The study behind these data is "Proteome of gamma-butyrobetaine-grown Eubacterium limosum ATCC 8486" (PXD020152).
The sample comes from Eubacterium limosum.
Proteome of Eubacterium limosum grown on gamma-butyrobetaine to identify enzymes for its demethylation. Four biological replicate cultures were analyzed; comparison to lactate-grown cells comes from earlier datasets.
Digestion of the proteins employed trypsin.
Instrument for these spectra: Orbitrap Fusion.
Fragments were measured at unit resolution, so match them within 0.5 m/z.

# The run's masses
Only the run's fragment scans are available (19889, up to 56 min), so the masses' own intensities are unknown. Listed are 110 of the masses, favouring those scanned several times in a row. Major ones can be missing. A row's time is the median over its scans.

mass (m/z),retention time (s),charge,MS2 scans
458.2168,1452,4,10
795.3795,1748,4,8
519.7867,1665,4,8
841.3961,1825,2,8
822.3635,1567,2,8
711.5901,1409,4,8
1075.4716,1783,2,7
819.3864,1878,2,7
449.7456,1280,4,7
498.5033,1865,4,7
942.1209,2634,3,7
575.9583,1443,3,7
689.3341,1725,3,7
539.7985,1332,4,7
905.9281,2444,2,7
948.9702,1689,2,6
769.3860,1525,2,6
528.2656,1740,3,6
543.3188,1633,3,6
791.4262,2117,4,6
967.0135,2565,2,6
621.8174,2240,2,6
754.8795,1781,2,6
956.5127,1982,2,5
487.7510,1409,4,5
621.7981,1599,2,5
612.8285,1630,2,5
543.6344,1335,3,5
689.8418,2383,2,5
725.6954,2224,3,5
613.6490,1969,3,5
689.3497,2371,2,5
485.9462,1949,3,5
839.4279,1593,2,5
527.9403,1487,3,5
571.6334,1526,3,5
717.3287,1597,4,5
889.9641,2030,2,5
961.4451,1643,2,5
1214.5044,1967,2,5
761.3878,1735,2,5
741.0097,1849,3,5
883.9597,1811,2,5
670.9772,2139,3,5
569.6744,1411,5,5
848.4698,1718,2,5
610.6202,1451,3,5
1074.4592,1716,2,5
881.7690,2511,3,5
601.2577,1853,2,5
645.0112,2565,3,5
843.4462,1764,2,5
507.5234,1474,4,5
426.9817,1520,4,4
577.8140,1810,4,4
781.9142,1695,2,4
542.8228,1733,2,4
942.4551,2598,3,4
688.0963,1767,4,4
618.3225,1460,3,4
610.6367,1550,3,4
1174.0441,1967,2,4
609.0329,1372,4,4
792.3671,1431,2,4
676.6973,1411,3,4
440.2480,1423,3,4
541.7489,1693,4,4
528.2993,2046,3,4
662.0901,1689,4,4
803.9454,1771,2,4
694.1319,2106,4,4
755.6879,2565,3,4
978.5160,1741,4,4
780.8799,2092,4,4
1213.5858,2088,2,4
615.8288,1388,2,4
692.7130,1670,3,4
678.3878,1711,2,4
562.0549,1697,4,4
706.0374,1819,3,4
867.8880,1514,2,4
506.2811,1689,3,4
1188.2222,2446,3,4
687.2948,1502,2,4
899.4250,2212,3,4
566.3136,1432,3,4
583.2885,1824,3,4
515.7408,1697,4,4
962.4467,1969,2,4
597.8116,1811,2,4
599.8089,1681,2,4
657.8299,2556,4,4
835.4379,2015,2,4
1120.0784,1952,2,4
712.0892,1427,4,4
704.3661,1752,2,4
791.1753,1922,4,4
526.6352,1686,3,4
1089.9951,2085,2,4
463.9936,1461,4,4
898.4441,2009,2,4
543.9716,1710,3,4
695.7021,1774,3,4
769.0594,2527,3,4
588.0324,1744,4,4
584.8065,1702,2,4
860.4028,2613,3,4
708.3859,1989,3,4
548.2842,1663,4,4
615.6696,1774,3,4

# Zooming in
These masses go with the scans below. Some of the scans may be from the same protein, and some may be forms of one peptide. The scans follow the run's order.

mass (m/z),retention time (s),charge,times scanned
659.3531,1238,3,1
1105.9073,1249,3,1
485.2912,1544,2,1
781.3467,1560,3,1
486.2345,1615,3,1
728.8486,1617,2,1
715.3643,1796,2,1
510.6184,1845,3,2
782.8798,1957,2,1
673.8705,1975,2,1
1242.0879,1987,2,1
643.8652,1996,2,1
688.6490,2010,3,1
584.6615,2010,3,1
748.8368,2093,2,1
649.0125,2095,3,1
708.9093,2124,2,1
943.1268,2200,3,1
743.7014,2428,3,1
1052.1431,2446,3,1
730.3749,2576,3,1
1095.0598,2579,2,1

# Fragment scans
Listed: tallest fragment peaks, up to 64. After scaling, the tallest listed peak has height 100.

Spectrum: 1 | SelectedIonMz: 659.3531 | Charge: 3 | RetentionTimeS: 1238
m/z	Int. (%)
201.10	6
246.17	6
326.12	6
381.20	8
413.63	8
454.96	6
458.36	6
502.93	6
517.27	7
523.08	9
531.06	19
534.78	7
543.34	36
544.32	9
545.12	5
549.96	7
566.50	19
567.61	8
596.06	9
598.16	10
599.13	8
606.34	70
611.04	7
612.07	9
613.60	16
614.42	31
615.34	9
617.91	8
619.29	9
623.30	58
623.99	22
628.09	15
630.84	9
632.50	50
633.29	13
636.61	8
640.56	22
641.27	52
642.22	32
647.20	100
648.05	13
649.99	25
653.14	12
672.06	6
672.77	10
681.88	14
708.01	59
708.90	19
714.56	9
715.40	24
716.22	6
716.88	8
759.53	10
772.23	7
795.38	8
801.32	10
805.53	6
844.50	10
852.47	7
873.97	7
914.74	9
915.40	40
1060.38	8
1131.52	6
Interpreted peaks: none made
Suggested sequence: no confident match

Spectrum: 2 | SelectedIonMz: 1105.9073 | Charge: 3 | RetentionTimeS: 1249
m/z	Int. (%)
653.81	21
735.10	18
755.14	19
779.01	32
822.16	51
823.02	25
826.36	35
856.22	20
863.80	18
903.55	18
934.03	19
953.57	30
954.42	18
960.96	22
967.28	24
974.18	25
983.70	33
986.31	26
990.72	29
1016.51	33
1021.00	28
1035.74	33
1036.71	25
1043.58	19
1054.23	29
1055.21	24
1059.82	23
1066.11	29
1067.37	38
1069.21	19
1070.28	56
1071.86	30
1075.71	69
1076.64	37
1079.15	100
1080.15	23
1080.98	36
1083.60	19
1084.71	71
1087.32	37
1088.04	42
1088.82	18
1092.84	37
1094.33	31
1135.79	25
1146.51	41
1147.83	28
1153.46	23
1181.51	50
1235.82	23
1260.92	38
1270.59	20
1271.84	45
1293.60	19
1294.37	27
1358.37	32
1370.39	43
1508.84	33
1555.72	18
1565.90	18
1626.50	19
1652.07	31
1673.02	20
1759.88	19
Interpreted peaks: none made
Suggested sequence: no peptide assigned

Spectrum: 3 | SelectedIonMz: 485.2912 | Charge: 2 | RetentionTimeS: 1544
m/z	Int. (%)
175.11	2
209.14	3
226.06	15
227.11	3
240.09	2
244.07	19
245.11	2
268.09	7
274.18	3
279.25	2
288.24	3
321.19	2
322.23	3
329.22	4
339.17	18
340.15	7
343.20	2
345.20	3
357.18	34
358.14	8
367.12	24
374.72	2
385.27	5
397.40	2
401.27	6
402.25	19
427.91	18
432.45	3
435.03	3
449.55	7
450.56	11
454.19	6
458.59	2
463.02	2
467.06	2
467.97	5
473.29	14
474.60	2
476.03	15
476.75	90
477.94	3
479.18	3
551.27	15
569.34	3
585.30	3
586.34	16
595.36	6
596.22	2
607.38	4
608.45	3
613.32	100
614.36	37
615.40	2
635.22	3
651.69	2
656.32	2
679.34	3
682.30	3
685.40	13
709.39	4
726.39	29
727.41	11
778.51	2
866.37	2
Interpreted peaks: 175.11 (y1) | 226.06 (b2-H2O) | 244.07 (b2) | 288.24 (y2) | 329.22 (a3) | 339.17 (b3-H2O) | 357.18 (b3) | 358.14 (b3 isotope) | 401.27 (y3) | 427.91 (y7++) | 454.19 (b4) | 476.03 (precursor-H2O++) | 551.27 (b5-H2O) | 569.34 (b5) | 595.36 (y5-H2O) | 613.32 (y5) | 614.36 (y5 isotope) | 682.30 (b6) | 709.39 (y6-NH3) | 726.39 (y6) | 727.41 (y6 isotope)
Suggested sequence: DKIPDIIR
ID confidence: 0.99

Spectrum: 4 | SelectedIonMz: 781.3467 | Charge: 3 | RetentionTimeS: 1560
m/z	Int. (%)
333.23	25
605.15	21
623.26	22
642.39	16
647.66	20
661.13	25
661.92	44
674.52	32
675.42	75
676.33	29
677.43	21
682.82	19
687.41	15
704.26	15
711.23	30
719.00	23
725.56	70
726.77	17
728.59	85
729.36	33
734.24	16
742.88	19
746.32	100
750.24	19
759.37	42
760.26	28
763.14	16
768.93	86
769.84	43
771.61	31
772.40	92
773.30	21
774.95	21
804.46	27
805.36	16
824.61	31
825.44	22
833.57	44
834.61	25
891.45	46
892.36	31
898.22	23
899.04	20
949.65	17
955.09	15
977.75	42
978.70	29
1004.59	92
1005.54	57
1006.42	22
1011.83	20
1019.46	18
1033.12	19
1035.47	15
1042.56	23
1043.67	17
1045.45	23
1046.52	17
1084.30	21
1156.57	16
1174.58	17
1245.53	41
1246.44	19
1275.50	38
Interpreted peaks: 333.23 (y3) | 605.15 (b11++) | 661.13 (b12++) | 675.42 (y6) | 676.33 (y6 isotope) | 719.00 (y19+++ or b7) | 725.56 (b13++) | 768.93 (b14++) | 774.95 (precursor-H2O+++) | 804.46 (y7) | 805.36 (y7 isotope) | 833.57 (b15++) | 891.45 (y8) | 892.36 (y8 isotope) | 898.22 (b16++) | 955.09 (b17++) | 977.75 (y17++) | 1004.59 (b18++) | 1019.46 (y9) | 1033.12 (b19++ or y18-H2O++)
Suggested sequence: DAAEGC[Carbamidomethyl]DGRFEIQSEENVGTR at M+2
ID confidence: 0.99

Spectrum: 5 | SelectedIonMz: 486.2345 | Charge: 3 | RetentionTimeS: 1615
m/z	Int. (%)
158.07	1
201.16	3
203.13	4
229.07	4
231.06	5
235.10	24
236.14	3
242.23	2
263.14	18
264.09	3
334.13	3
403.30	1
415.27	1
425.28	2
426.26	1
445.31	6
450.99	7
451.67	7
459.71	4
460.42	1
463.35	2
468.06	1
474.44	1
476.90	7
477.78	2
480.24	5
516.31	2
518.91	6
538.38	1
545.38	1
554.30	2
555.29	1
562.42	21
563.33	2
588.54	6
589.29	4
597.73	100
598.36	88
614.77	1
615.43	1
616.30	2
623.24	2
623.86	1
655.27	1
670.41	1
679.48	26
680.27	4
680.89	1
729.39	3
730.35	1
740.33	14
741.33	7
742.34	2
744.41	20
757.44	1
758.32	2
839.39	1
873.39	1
Interpreted peaks: 235.10 (a2) | 263.14 (b2) | 334.13 (b3) | 445.31 (y7++) | 562.42 (y9++) | 597.73 (y10++) | 679.48 (y11++)
Suggested sequence: VYASFAYDHIDR
ID confidence: 0.99

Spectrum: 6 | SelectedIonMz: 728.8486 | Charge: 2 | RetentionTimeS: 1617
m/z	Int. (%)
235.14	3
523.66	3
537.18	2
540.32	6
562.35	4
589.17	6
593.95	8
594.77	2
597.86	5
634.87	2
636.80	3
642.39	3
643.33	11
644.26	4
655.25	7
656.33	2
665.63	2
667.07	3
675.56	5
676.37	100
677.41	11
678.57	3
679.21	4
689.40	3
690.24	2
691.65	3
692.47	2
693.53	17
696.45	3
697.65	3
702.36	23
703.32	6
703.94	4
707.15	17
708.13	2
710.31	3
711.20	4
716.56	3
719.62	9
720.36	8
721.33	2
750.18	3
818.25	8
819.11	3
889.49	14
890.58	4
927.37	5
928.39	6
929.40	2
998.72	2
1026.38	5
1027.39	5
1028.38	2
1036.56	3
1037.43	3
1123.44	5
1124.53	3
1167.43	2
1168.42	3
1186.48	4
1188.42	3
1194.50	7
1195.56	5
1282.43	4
Interpreted peaks: 235.14 (a2) | 655.25 (y5) | 656.33 (y5 isotope) | 719.62 (precursor-H2O++) | 818.25 (y6) | 819.11 (y6 isotope) | 889.49 (y7) | 890.58 (y7 isotope) | 1123.44 (y9) | 1124.53 (y9 isotope) | 1167.43 (b10) | 1194.50 (y10) | 1195.56 (y10 isotope) | 1282.43 (b11)
Suggested sequence: VYASFAYDHIDR
ID confidence: 0.99

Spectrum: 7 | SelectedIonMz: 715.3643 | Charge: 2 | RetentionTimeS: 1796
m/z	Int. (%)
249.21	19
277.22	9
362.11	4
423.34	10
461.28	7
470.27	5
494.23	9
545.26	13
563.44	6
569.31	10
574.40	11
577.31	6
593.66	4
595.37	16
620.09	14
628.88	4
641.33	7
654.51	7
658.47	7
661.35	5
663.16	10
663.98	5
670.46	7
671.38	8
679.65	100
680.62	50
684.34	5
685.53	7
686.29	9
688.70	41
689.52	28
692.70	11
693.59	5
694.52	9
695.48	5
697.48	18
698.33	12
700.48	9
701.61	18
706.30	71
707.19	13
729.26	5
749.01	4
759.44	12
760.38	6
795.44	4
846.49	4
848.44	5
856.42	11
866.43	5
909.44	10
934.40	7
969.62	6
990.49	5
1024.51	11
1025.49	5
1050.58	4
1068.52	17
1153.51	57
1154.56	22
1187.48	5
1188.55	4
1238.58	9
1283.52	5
Interpreted peaks: 249.21 (a2) | 277.22 (b2) | 423.34 (y3) | 494.23 (y4) | 595.37 (y5) | 694.52 (y6) | 706.30 (precursor-H2O++) | 795.44 (y7) | 909.44 (y8) | 990.49 (b9-NH3) | 1024.51 (y9) | 1025.49 (y9 isotope) | 1153.51 (y10) | 1154.56 (y10 isotope) | 1283.52 (b11)
Suggested sequence: YIEDNTVTAYLK
ID confidence: 0.99

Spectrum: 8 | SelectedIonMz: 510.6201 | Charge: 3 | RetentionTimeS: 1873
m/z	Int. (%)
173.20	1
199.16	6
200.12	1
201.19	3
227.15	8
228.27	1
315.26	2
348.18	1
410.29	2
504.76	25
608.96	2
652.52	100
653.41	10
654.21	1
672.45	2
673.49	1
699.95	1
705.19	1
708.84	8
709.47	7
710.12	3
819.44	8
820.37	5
Interpreted peaks: 199.16 (a2) | 227.15 (b2) | 504.76 (precursor-H2O+++) | 608.96 (y11++) | 652.52 (y12++) | 708.84 (y13++)
Suggested sequence: ILSDAEVLDALKDK
ID confidence: 0.60
Alternative assignments: other 0.40

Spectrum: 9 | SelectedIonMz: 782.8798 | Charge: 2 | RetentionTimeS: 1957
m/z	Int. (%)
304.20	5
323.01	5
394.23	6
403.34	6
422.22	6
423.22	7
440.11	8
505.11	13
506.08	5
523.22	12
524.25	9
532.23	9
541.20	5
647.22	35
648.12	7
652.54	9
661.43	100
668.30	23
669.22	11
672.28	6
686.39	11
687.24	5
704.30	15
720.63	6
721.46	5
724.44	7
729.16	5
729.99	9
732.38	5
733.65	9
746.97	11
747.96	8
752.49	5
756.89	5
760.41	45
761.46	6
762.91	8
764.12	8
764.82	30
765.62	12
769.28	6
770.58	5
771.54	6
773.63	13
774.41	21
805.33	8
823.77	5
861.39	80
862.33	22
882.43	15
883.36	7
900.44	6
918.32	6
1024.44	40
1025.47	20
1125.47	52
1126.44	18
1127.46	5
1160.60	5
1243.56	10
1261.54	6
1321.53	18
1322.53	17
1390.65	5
Interpreted peaks: 304.20 (y2) | 323.01 (b3-H2O) | 423.22 (b4-NH3) | 440.11 (b4) | 523.22 (b5-H2O) | 532.23 (y4) | 541.20 (b5) | 647.22 (y5) | 648.12 (y5 isotope) | 661.43 (y11++) | 686.39 (b6-H2O) | 704.30 (b6) | 760.41 (y6) | 761.46 (y6 isotope) | 773.63 (precursor-H2O++) | 805.33 (b7) | 861.39 (y7) | 862.33 (y7 isotope) | 900.44 (b8-H2O) | 918.32 (b8) | 1024.44 (y8) | 1025.47 (y8 isotope) | 1125.47 (y9) | 1126.44 (y9 isotope) | 1243.56 (b11-H2O) | 1261.54 (b11) | 1321.53 (y11) | 1322.53 (y11 isotope) | 1390.65 (b12)
Suggested sequence: ENPVTYTLDEVER
ID confidence: 0.99

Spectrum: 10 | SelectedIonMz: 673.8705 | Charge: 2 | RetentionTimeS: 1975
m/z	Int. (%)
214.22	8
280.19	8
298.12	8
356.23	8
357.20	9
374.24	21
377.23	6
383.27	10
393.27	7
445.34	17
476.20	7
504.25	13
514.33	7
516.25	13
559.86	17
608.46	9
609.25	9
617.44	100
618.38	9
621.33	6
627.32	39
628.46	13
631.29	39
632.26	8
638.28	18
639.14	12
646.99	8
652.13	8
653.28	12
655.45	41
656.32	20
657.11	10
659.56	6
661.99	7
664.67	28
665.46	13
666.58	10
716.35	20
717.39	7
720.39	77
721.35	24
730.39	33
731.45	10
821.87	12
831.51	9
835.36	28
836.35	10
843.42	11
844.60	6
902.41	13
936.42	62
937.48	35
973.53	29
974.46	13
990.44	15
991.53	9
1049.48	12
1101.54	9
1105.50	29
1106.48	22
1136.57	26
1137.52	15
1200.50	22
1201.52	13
Interpreted peaks: 280.19 (b3-H2O) | 298.12 (b3) | 377.23 (y3) | 383.27 (a4) | 393.27 (b4-H2O) | 476.20 (y4) | 617.44 (y11++) | 627.32 (b6) | 628.46 (b6 isotope) | 720.39 (y6) | 721.35 (y6 isotope) | 835.36 (y7) | 836.35 (y7 isotope) | 843.42 (a8) | 936.42 (y8) | 937.48 (y8 isotope) | 1049.48 (y9) | 1136.57 (y10) | 1137.52 (y10 isotope)
Suggested sequence: LPSITDPFVTTR
ID confidence: 0.99

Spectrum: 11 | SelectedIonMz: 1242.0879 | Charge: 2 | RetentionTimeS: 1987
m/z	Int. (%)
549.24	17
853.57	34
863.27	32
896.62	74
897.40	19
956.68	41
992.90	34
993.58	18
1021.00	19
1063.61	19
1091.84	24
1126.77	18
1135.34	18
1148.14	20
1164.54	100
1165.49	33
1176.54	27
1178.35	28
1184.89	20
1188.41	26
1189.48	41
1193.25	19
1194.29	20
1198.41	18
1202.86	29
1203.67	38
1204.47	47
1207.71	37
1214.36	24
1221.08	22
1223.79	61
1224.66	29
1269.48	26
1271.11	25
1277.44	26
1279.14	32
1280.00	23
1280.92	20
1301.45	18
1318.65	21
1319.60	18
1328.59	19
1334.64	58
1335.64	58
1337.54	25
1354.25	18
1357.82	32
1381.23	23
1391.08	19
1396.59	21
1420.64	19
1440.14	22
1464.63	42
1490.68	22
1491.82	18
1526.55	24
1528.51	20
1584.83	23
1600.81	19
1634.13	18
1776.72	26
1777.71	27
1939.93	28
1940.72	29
Interpreted peaks: 549.24 (y5) | 863.27 (y8) | 1063.61 (y10) | 1164.54 (y11) | 1165.49 (y11 isotope) | 1188.41 (b10-NH3) | 1318.65 (b11) | 1319.60 (b11 isotope) | 1334.64 (y13) | 1335.64 (y13 isotope) | 1490.68 (b13) | 1491.82 (b13 isotope) | 1776.72 (y17 or a16) | 1939.93 (y18)
Suggested sequence: WNEIYGQQEGITAEANEAFVGR at M+1
ID confidence: 0.90

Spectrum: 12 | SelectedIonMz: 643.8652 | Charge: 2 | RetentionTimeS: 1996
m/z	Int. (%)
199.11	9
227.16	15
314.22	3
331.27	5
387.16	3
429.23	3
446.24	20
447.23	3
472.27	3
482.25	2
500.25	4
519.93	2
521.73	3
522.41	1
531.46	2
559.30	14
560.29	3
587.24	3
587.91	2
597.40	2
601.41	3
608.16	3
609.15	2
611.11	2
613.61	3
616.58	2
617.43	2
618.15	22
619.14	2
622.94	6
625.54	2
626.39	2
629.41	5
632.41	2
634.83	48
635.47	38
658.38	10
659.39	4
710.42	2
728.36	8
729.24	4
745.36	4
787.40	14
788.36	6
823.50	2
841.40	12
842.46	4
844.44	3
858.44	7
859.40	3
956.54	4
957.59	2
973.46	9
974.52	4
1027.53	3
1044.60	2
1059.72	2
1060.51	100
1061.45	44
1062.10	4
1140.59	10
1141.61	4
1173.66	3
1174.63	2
Interpreted peaks: 199.11 (a2) | 227.16 (b2) | 331.27 (y3) | 446.24 (y4) | 447.23 (y4 isotope) | 472.27 (a5) | 482.25 (b5-H2O) | 500.25 (b5) | 559.30 (y5) | 560.29 (y5 isotope) | 629.41 (b6) | 634.83 (precursor-H2O++) | 658.38 (y6) | 659.39 (y6 isotope) | 710.42 (b7-H2O) | 728.36 (b7) | 729.24 (b7 isotope) | 787.40 (y7) | 788.36 (y7 isotope) | 841.40 (b8) | 842.46 (b8 isotope) | 858.44 (y8) | 859.40 (y8 isotope) | 973.46 (y9) | 974.52 (y9 isotope) | 1027.53 (b10) | 1060.51 (y10) | 1061.45 (y10 isotope) | 1140.59 (b11) | 1141.61 (b11 isotope) | 1173.66 (y11) | 1174.63 (y11 isotope)
Suggested sequence: ILSDAEVLDALK
ID confidence: 0.99

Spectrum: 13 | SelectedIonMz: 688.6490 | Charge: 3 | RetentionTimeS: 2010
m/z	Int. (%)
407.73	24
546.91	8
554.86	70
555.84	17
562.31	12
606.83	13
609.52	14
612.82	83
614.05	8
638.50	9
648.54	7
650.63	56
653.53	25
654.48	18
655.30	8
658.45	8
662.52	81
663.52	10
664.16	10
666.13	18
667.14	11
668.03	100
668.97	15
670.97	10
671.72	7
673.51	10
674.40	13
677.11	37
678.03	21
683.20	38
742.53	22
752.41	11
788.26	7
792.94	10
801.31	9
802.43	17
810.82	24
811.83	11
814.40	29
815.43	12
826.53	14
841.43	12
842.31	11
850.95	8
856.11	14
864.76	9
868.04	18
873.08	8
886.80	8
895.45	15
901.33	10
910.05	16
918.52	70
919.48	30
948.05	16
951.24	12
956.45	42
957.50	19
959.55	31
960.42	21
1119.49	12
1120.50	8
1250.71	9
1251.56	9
Interpreted peaks: 407.73 (y6++) | 554.86 (y8++) | 562.31 (y4) | 650.63 (y15+++) | 677.11 (y5) | 678.03 (y5 isotope) | 742.53 (y11++) | 810.82 (y12++) | 814.40 (y6) | 815.43 (y6 isotope) | 841.43 (b7) | 868.04 (y13++) | 895.45 (b14++) | 918.52 (y14++) | 956.45 (b8) | 957.50 (b8 isotope) | 959.55 (b15++) | 1119.49 (b9) | 1120.50 (b9 isotope) | 1250.71 (b10)
Suggested sequence: DITNHIFDYMHDTWQK
ID confidence: 0.99

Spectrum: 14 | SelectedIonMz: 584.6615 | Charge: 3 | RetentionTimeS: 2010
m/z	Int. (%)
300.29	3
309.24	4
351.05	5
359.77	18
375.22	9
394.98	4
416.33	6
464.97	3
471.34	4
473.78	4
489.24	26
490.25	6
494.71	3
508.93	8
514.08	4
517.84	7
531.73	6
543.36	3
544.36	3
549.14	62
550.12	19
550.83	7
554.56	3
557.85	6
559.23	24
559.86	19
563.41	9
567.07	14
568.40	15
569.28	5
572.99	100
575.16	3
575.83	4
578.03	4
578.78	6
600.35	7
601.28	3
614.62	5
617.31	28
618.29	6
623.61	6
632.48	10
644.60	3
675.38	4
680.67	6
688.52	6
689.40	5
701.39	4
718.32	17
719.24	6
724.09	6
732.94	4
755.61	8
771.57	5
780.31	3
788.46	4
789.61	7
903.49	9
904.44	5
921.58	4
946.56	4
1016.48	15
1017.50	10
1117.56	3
Interpreted peaks: 359.77 (y6++) | 375.22 (y3) | 416.33 (y7++) | 471.34 (y4-H2O) | 473.78 (y8++) | 489.24 (y4) | 490.25 (y4 isotope) | 508.93 (b9-H2O++) | 517.84 (b9++) | 559.23 (b10-H2O++) | 568.40 (b10++) | 617.31 (y5) | 618.29 (y5 isotope) | 632.48 (b11++) | 675.38 (b6-H2O) | 718.32 (y6) | 719.24 (y6 isotope) | 732.94 (b13++) | 755.61 (y13++) | 903.49 (b8-H2O) | 904.44 (b8-H2O isotope) | 921.58 (b8) | 946.56 (y8) | 1016.48 (b9-H2O) | 1017.50 (b9-H2O isotope)
Suggested sequence: ELSLHILDITQNSIR
ID confidence: 0.99

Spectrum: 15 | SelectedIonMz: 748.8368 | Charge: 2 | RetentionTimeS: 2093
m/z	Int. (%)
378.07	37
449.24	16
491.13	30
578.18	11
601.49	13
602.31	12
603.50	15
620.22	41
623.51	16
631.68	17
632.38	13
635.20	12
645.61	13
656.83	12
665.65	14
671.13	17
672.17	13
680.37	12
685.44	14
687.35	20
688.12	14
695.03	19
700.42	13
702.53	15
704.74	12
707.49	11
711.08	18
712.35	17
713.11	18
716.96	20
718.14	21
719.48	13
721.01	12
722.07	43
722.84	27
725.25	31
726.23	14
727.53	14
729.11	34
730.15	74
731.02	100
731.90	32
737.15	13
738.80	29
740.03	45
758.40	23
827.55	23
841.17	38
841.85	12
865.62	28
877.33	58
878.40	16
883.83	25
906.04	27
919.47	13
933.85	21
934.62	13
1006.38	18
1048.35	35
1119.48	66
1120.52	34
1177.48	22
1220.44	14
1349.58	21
Interpreted peaks: 378.07 (y3) | 449.24 (b4) | 491.13 (y4) | 578.18 (b5) | 620.22 (y5) | 635.20 (b6) | 740.03 (precursor-H2O++) | 877.33 (b8) | 878.40 (b8 isotope) | 919.47 (y8) | 1006.38 (b9) | 1048.35 (y9) | 1119.48 (b10) | 1120.52 (b10 isotope) | 1177.48 (y10) | 1220.44 (b11) | 1349.58 (b12)
Suggested sequence: GYVEEGLEEITEE
ID confidence: 0.99

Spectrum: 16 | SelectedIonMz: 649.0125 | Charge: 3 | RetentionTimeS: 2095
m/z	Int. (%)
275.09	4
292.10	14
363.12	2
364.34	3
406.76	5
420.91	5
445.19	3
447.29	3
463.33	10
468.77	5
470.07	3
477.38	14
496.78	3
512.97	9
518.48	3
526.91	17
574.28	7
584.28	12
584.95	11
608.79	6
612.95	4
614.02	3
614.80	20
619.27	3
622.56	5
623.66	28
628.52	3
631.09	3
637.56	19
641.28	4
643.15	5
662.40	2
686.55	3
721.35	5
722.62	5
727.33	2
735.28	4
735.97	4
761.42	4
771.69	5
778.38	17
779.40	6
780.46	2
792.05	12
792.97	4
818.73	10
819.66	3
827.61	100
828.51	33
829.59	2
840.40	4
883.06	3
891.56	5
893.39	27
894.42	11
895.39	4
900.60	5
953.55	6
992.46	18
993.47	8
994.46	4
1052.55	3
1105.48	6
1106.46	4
Interpreted peaks: 275.09 (b2-NH3) | 292.10 (b2) | 363.12 (b3) | 445.19 (y4) | 447.29 (y8++) | 477.38 (b8++) | 496.78 (y9++) | 526.91 (b9++) | 574.28 (y5) | 584.28 (b10++) | 612.95 (b11++) | 721.35 (y6) | 727.33 (b6) | 778.38 (y7) | 779.40 (y7 isotope) | 792.05 (y14++) | 827.61 (y15++) | 840.40 (b7) | 893.39 (y8) | 894.42 (y8 isotope) | 953.55 (b8) | 992.46 (y9) | 993.47 (y9 isotope) | 1052.55 (b9) | 1105.48 (y10) | 1106.46 (y10 isotope)
Suggested sequence: YQAINHLLVDGFENALK
ID confidence: 0.99

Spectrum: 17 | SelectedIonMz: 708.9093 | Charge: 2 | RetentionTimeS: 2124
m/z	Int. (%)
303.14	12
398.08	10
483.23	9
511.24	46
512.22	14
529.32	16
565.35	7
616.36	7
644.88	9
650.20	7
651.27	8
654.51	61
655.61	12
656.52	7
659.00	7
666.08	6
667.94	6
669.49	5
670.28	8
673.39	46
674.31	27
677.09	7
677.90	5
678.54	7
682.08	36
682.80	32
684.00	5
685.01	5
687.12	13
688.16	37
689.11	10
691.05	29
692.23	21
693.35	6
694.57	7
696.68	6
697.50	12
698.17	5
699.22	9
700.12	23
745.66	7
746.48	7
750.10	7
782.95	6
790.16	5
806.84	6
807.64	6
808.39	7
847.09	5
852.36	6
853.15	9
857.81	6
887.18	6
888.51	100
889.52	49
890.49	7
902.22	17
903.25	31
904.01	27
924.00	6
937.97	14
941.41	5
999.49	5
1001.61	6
Interpreted peaks: 398.08 (b4-H2O) | 511.24 (b5-H2O) | 529.32 (b5) | 565.35 (y5) | 644.88 (y12++) | 678.54 (y6) | 700.12 (precursor-H2O++) | 852.36 (b8) | 888.51 (y8) | 889.52 (y8 isotope) | 999.49 (b9) | 1001.61 (y9)
Suggested sequence: ETANIPIIFLSAK
ID confidence: 0.99

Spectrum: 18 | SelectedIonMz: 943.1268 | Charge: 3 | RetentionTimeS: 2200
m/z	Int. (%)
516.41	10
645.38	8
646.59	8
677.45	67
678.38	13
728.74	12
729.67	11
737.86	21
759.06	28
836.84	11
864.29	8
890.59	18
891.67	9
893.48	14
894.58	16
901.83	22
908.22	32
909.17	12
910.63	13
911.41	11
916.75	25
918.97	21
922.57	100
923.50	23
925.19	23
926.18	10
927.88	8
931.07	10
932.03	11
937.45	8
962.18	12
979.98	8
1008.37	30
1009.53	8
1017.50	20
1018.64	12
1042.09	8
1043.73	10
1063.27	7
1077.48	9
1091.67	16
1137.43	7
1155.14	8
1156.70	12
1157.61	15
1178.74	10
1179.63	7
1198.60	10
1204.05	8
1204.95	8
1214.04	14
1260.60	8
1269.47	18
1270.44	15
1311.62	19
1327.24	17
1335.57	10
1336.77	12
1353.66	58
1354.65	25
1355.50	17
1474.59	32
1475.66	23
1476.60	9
Interpreted peaks: 516.41 (y4) | 645.38 (y5) | 677.45 (y11++) | 737.86 (b12++) | 759.06 (y12++) | 836.84 (b14++) | 910.63 (b15++) | 1008.37 (y8) | 1009.53 (y8 isotope) | 1137.43 (y9-H2O) | 1156.70 (b19++) | 1269.47 (b21++) | 1311.62 (b11) | 1327.24 (b22++) | 1353.66 (y11) | 1354.65 (y11 isotope) | 1474.59 (b12) | 1475.66 (b12 isotope)
Suggested sequence: YQISHVTVYGYYPTFAYEEILDR
ID confidence: 0.99

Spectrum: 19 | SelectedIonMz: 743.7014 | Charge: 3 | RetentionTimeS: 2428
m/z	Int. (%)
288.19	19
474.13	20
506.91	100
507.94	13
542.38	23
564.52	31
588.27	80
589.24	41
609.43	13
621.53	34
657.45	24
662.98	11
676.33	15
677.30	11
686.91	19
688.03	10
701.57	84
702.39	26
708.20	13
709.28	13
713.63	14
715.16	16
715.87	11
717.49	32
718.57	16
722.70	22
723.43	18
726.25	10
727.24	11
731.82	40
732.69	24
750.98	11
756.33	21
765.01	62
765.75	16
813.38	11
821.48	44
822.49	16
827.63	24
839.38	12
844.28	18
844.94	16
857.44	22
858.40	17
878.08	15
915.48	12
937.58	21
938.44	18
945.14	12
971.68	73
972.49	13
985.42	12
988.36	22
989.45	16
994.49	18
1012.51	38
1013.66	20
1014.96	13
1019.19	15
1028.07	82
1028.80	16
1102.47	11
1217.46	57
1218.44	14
Interpreted peaks: 288.19 (y2) | 474.13 (y3) | 506.91 (y8++) | 542.38 (b5) | 564.52 (y9++) | 588.27 (y4) | 589.24 (y4 isotope) | 609.43 (b11++) | 621.53 (y10++) | 686.91 (y11++) | 701.57 (y5) | 702.39 (y5 isotope) | 715.16 (b13++) | 726.25 (b7-H2O) | 765.01 (b14++) | 821.48 (b15++) | 839.38 (b8-H2O) | 844.28 (y14++) | 857.44 (b8) | 915.48 (y7) | 937.58 (y16++) | 971.68 (b17++) | 988.36 (b9) | 989.45 (b9 isotope) | 1012.51 (y8) | 1013.66 (y8 isotope) | 1019.19 (b18-H2O++) | 1028.07 (b18++) | 1102.47 (b10) | 1217.46 (b11) | 1218.44 (b11 isotope)
Suggested sequence: EILGEDSLMNDPDVLNWIR
ID confidence: 0.99

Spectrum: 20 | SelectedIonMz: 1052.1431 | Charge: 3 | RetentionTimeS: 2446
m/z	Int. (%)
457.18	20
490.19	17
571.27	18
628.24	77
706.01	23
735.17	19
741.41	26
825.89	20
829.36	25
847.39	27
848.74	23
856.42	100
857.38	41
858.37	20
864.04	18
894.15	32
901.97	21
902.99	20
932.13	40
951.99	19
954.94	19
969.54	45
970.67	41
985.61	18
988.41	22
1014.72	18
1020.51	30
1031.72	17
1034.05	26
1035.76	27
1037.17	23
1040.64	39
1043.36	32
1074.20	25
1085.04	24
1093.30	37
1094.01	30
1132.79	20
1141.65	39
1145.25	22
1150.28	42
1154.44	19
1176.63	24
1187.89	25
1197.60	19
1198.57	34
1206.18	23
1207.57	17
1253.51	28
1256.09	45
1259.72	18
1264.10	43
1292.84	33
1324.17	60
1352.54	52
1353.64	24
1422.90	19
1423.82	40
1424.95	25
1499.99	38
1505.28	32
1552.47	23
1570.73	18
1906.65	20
Interpreted peaks: 457.18 (y3) | 490.19 (b5-H2O) | 571.27 (y4) | 628.24 (y5) | 741.41 (y6) | 829.36 (b8-H2O) | 847.39 (b8) | 856.42 (y7) | 857.38 (y7 isotope) | 901.97 (y16++) | 969.54 (y8) | 1093.30 (b20++) | 1150.28 (b21++) | 1154.44 (y20++) | 1197.60 (y10) | 1198.57 (b22-H2O++) | 1207.57 (b22++) | 1253.51 (b11) | 1264.10 (b23++) | 1292.84 (b24++) | 1324.17 (y23++) | 1352.54 (b12) | 1353.64 (b12 isotope) | 1570.73 (b14)
Suggested sequence: TYGDAPEIDC[Carbamidomethyl]MVFANSGEEVLDIGNFYK
ID confidence: 0.90

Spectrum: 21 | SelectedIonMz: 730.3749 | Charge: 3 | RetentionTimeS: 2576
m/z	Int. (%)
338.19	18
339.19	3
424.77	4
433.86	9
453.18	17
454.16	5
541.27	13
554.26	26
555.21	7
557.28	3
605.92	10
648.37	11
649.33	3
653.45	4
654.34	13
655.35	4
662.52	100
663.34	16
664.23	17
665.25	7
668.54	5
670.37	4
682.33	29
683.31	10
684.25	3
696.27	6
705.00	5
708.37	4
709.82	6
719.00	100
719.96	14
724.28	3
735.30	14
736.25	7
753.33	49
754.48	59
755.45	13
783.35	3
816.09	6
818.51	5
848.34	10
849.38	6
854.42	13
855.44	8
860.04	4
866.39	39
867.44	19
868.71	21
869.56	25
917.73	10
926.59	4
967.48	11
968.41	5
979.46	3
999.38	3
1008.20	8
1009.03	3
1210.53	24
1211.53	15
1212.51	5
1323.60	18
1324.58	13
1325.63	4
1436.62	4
Interpreted peaks: 338.19 (y2) | 433.86 (y7++) | 453.18 (y3) | 454.16 (y3 isotope) | 541.27 (b5) | 554.26 (y4) | 555.21 (y4 isotope) | 605.92 (b11++) | 653.45 (b12-H2O++) | 654.34 (b6) | 655.35 (b6 isotope) | 662.52 (b12++) | 664.23 (y5-H2O) | 668.54 (y11++) | 682.33 (y5) | 683.31 (y5 isotope) | 708.37 (b7-NH3) | 709.82 (b13-H2O++) | 719.00 (b13++) | 735.30 (y6-H2O) | 736.25 (y6-H2O isotope) | 753.33 (y6) | 754.48 (b14++) | 816.09 (y14-H2O++) | 818.51 (b15++) | 848.34 (y7-H2O) | 854.42 (b8) | 855.44 (b8 isotope) | 860.04 (b16-H2O++) | 866.39 (y7) | 867.44 (y7 isotope) | 917.73 (b17-H2O++) | 926.59 (b17++) | 967.48 (b9) | 968.41 (b9 isotope) | 979.46 (y8) | 1008.20 (b18++) | 1210.53 (b11) | 1211.53 (b11 isotope) | 1323.60 (b12) | 1324.58 (b12 isotope) | 1436.62 (b13)
Suggested sequence: SPENIIAEIDQIIAQTDYR
ID confidence: 0.99

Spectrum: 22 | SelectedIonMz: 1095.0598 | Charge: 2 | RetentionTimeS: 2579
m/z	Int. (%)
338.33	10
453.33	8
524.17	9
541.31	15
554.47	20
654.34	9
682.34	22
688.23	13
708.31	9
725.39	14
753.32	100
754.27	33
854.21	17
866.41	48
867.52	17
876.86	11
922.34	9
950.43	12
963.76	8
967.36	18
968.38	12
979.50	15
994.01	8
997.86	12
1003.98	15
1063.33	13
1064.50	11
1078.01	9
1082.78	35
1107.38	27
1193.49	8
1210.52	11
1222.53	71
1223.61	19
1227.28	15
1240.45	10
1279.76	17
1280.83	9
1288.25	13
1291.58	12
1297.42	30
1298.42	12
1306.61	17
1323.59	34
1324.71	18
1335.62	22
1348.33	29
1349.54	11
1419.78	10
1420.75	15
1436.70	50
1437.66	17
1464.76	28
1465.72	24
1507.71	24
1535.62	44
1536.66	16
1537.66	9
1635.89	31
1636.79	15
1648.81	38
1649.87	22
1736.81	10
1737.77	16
Same neutral mass as scan 21, in a different charge state and at about the same time. Shared peaks include that scan's b12, b13, y2, y3, y5, y6, y7 and y8.
Interpreted peaks: 338.33 (y2) | 453.33 (y3) | 524.17 (b5-NH3) | 541.31 (b5) | 554.47 (y9++ or y4) | 654.34 (b6) | 682.34 (y5) | 708.31 (b7-NH3) | 725.39 (b7) | 753.32 (y6) | 754.27 (y6 isotope) | 854.21 (b8) | 866.41 (y7) | 867.52 (y7 isotope) | 950.43 (b9-NH3) | 967.36 (b9) | 968.38 (b9 isotope) | 979.50 (y8) | 1082.78 (b10) | 1107.38 (y9) | 1193.49 (b11-NH3) | 1210.52 (b11) | 1222.53 (y10) | 1223.61 (y10 isotope) | 1306.61 (b12-NH3) | 1323.59 (b12) | 1324.71 (b12 isotope) | 1335.62 (y11) | 1419.78 (b13-NH3) | 1436.70 (b13) | 1437.66 (b13 isotope) | 1464.76 (y12) | 1465.72 (y12 isotope) | 1507.71 (b14) | 1535.62 (y13) | 1536.66 (y13 isotope) | 1635.89 (b15) | 1636.79 (b15 isotope) | 1648.81 (y14) | 1649.87 (y14 isotope) | 1736.81 (b16)
Suggested sequence: SPENIIAEIDQIIAQTDYR
ID confidence: 0.99

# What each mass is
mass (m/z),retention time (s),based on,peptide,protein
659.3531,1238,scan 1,not assigned,-
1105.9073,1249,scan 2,not assigned,-
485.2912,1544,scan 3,DKIPDIIR,Nucleoside triphosphate pyrophosphohydrolase (A0AAC9QYY3)
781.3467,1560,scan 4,DAAEGC[Carbamidomethyl]DGRFEIQSEENVGTR at M+2,histidine kinase (A0AAC9QV17)
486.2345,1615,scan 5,VYASFAYDHIDR,histidine kinase (A0AAC9QV17)
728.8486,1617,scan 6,VYASFAYDHIDR,histidine kinase (A0AAC9QV17)
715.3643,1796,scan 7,YIEDNTVTAYLK,rimO
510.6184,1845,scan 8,ILSDAEVLDALKDK (uncertain),"Nucleoside triphosphate pyrophosphohydrolase (A0AAC9QYY3), if the peptide is right"
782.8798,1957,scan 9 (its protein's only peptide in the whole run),ENPVTYTLDEVER,CopG family transcriptional regulator (A0AAC9QV74) (rests on one peptide)
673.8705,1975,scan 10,LPSITDPFVTTR,histidine kinase (A0AAC9QV17)
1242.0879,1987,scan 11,WNEIYGQQEGITAEANEAFVGR at M+1,rimO
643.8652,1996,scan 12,ILSDAEVLDALK,Nucleoside triphosphate pyrophosphohydrolase (A0AAC9QYY3)
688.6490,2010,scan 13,DITNHIFDYMHDTWQK,B12-binding domain-containing radical SAM protein (A0AAC9QSZ0)
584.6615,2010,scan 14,ELSLHILDITQNSIR,histidine kinase (A0AAC9QV17)
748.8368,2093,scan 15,GYVEEGLEEITEE,histidine kinase (A0AAC9QV17)
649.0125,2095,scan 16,YQAINHLLVDGFENALK,B12-binding domain-containing radical SAM protein (A0AAC9QSZ0)
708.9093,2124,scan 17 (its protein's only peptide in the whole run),ETANIPIIFLSAK,Stage 0 sporulation protein A homolog (A0A0U2VQE7) (rests on one peptide)
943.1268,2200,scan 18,YQISHVTVYGYYPTFAYEEILDR,B12-binding domain-containing radical SAM protein (A0AAC9QSZ0)
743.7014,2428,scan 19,EILGEDSLMNDPDVLNWIR,histidine kinase (A0AAC9QV17)
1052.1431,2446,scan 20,TYGDAPEIDC[Carbamidomethyl]MVFANSGEEVLDIGNFYK,rimO
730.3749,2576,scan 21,SPENIIAEIDQIIAQTDYR,B12-binding domain-containing radical SAM protein (A0AAC9QSZ0)
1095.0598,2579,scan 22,SPENIIAEIDQIIAQTDYR,B12-binding domain-containing radical SAM protein (A0AAC9QSZ0)

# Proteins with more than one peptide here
- Scans 3 and 12: 2 peptides of Nucleoside triphosphate pyrophosphohydrolase (B2M23_20685, A0AAC9QYY3). These scans cover residues 11-18 and 28-39 of its 106 residues. Scan 8 may belong here too.
- Scans 4, 5, 6, 10, 14, 15 and 19: 6 peptides of histidine kinase (B2M23_11920, A0AAC9QV17). These scans cover residues 3-17, 52-63, 77-109 and 151-182 of its 182 residues.
- Scans 7, 11 and 20: 3 peptides of Ribosomal protein uS12 methylthiotransferase RimO (rimO, A0AAC9QWS1). These scans cover residues 140-151, 359-380 and 399-426 of its 446 residues.
- Scans 13, 16, 18, 21 and 22: 4 peptides of B12-binding domain-containing radical SAM protein (B2M23_05565, A0AAC9QSZ0). These scans cover residues 98-120, 224-242, 428-443 and 455-471 of its 499 residues.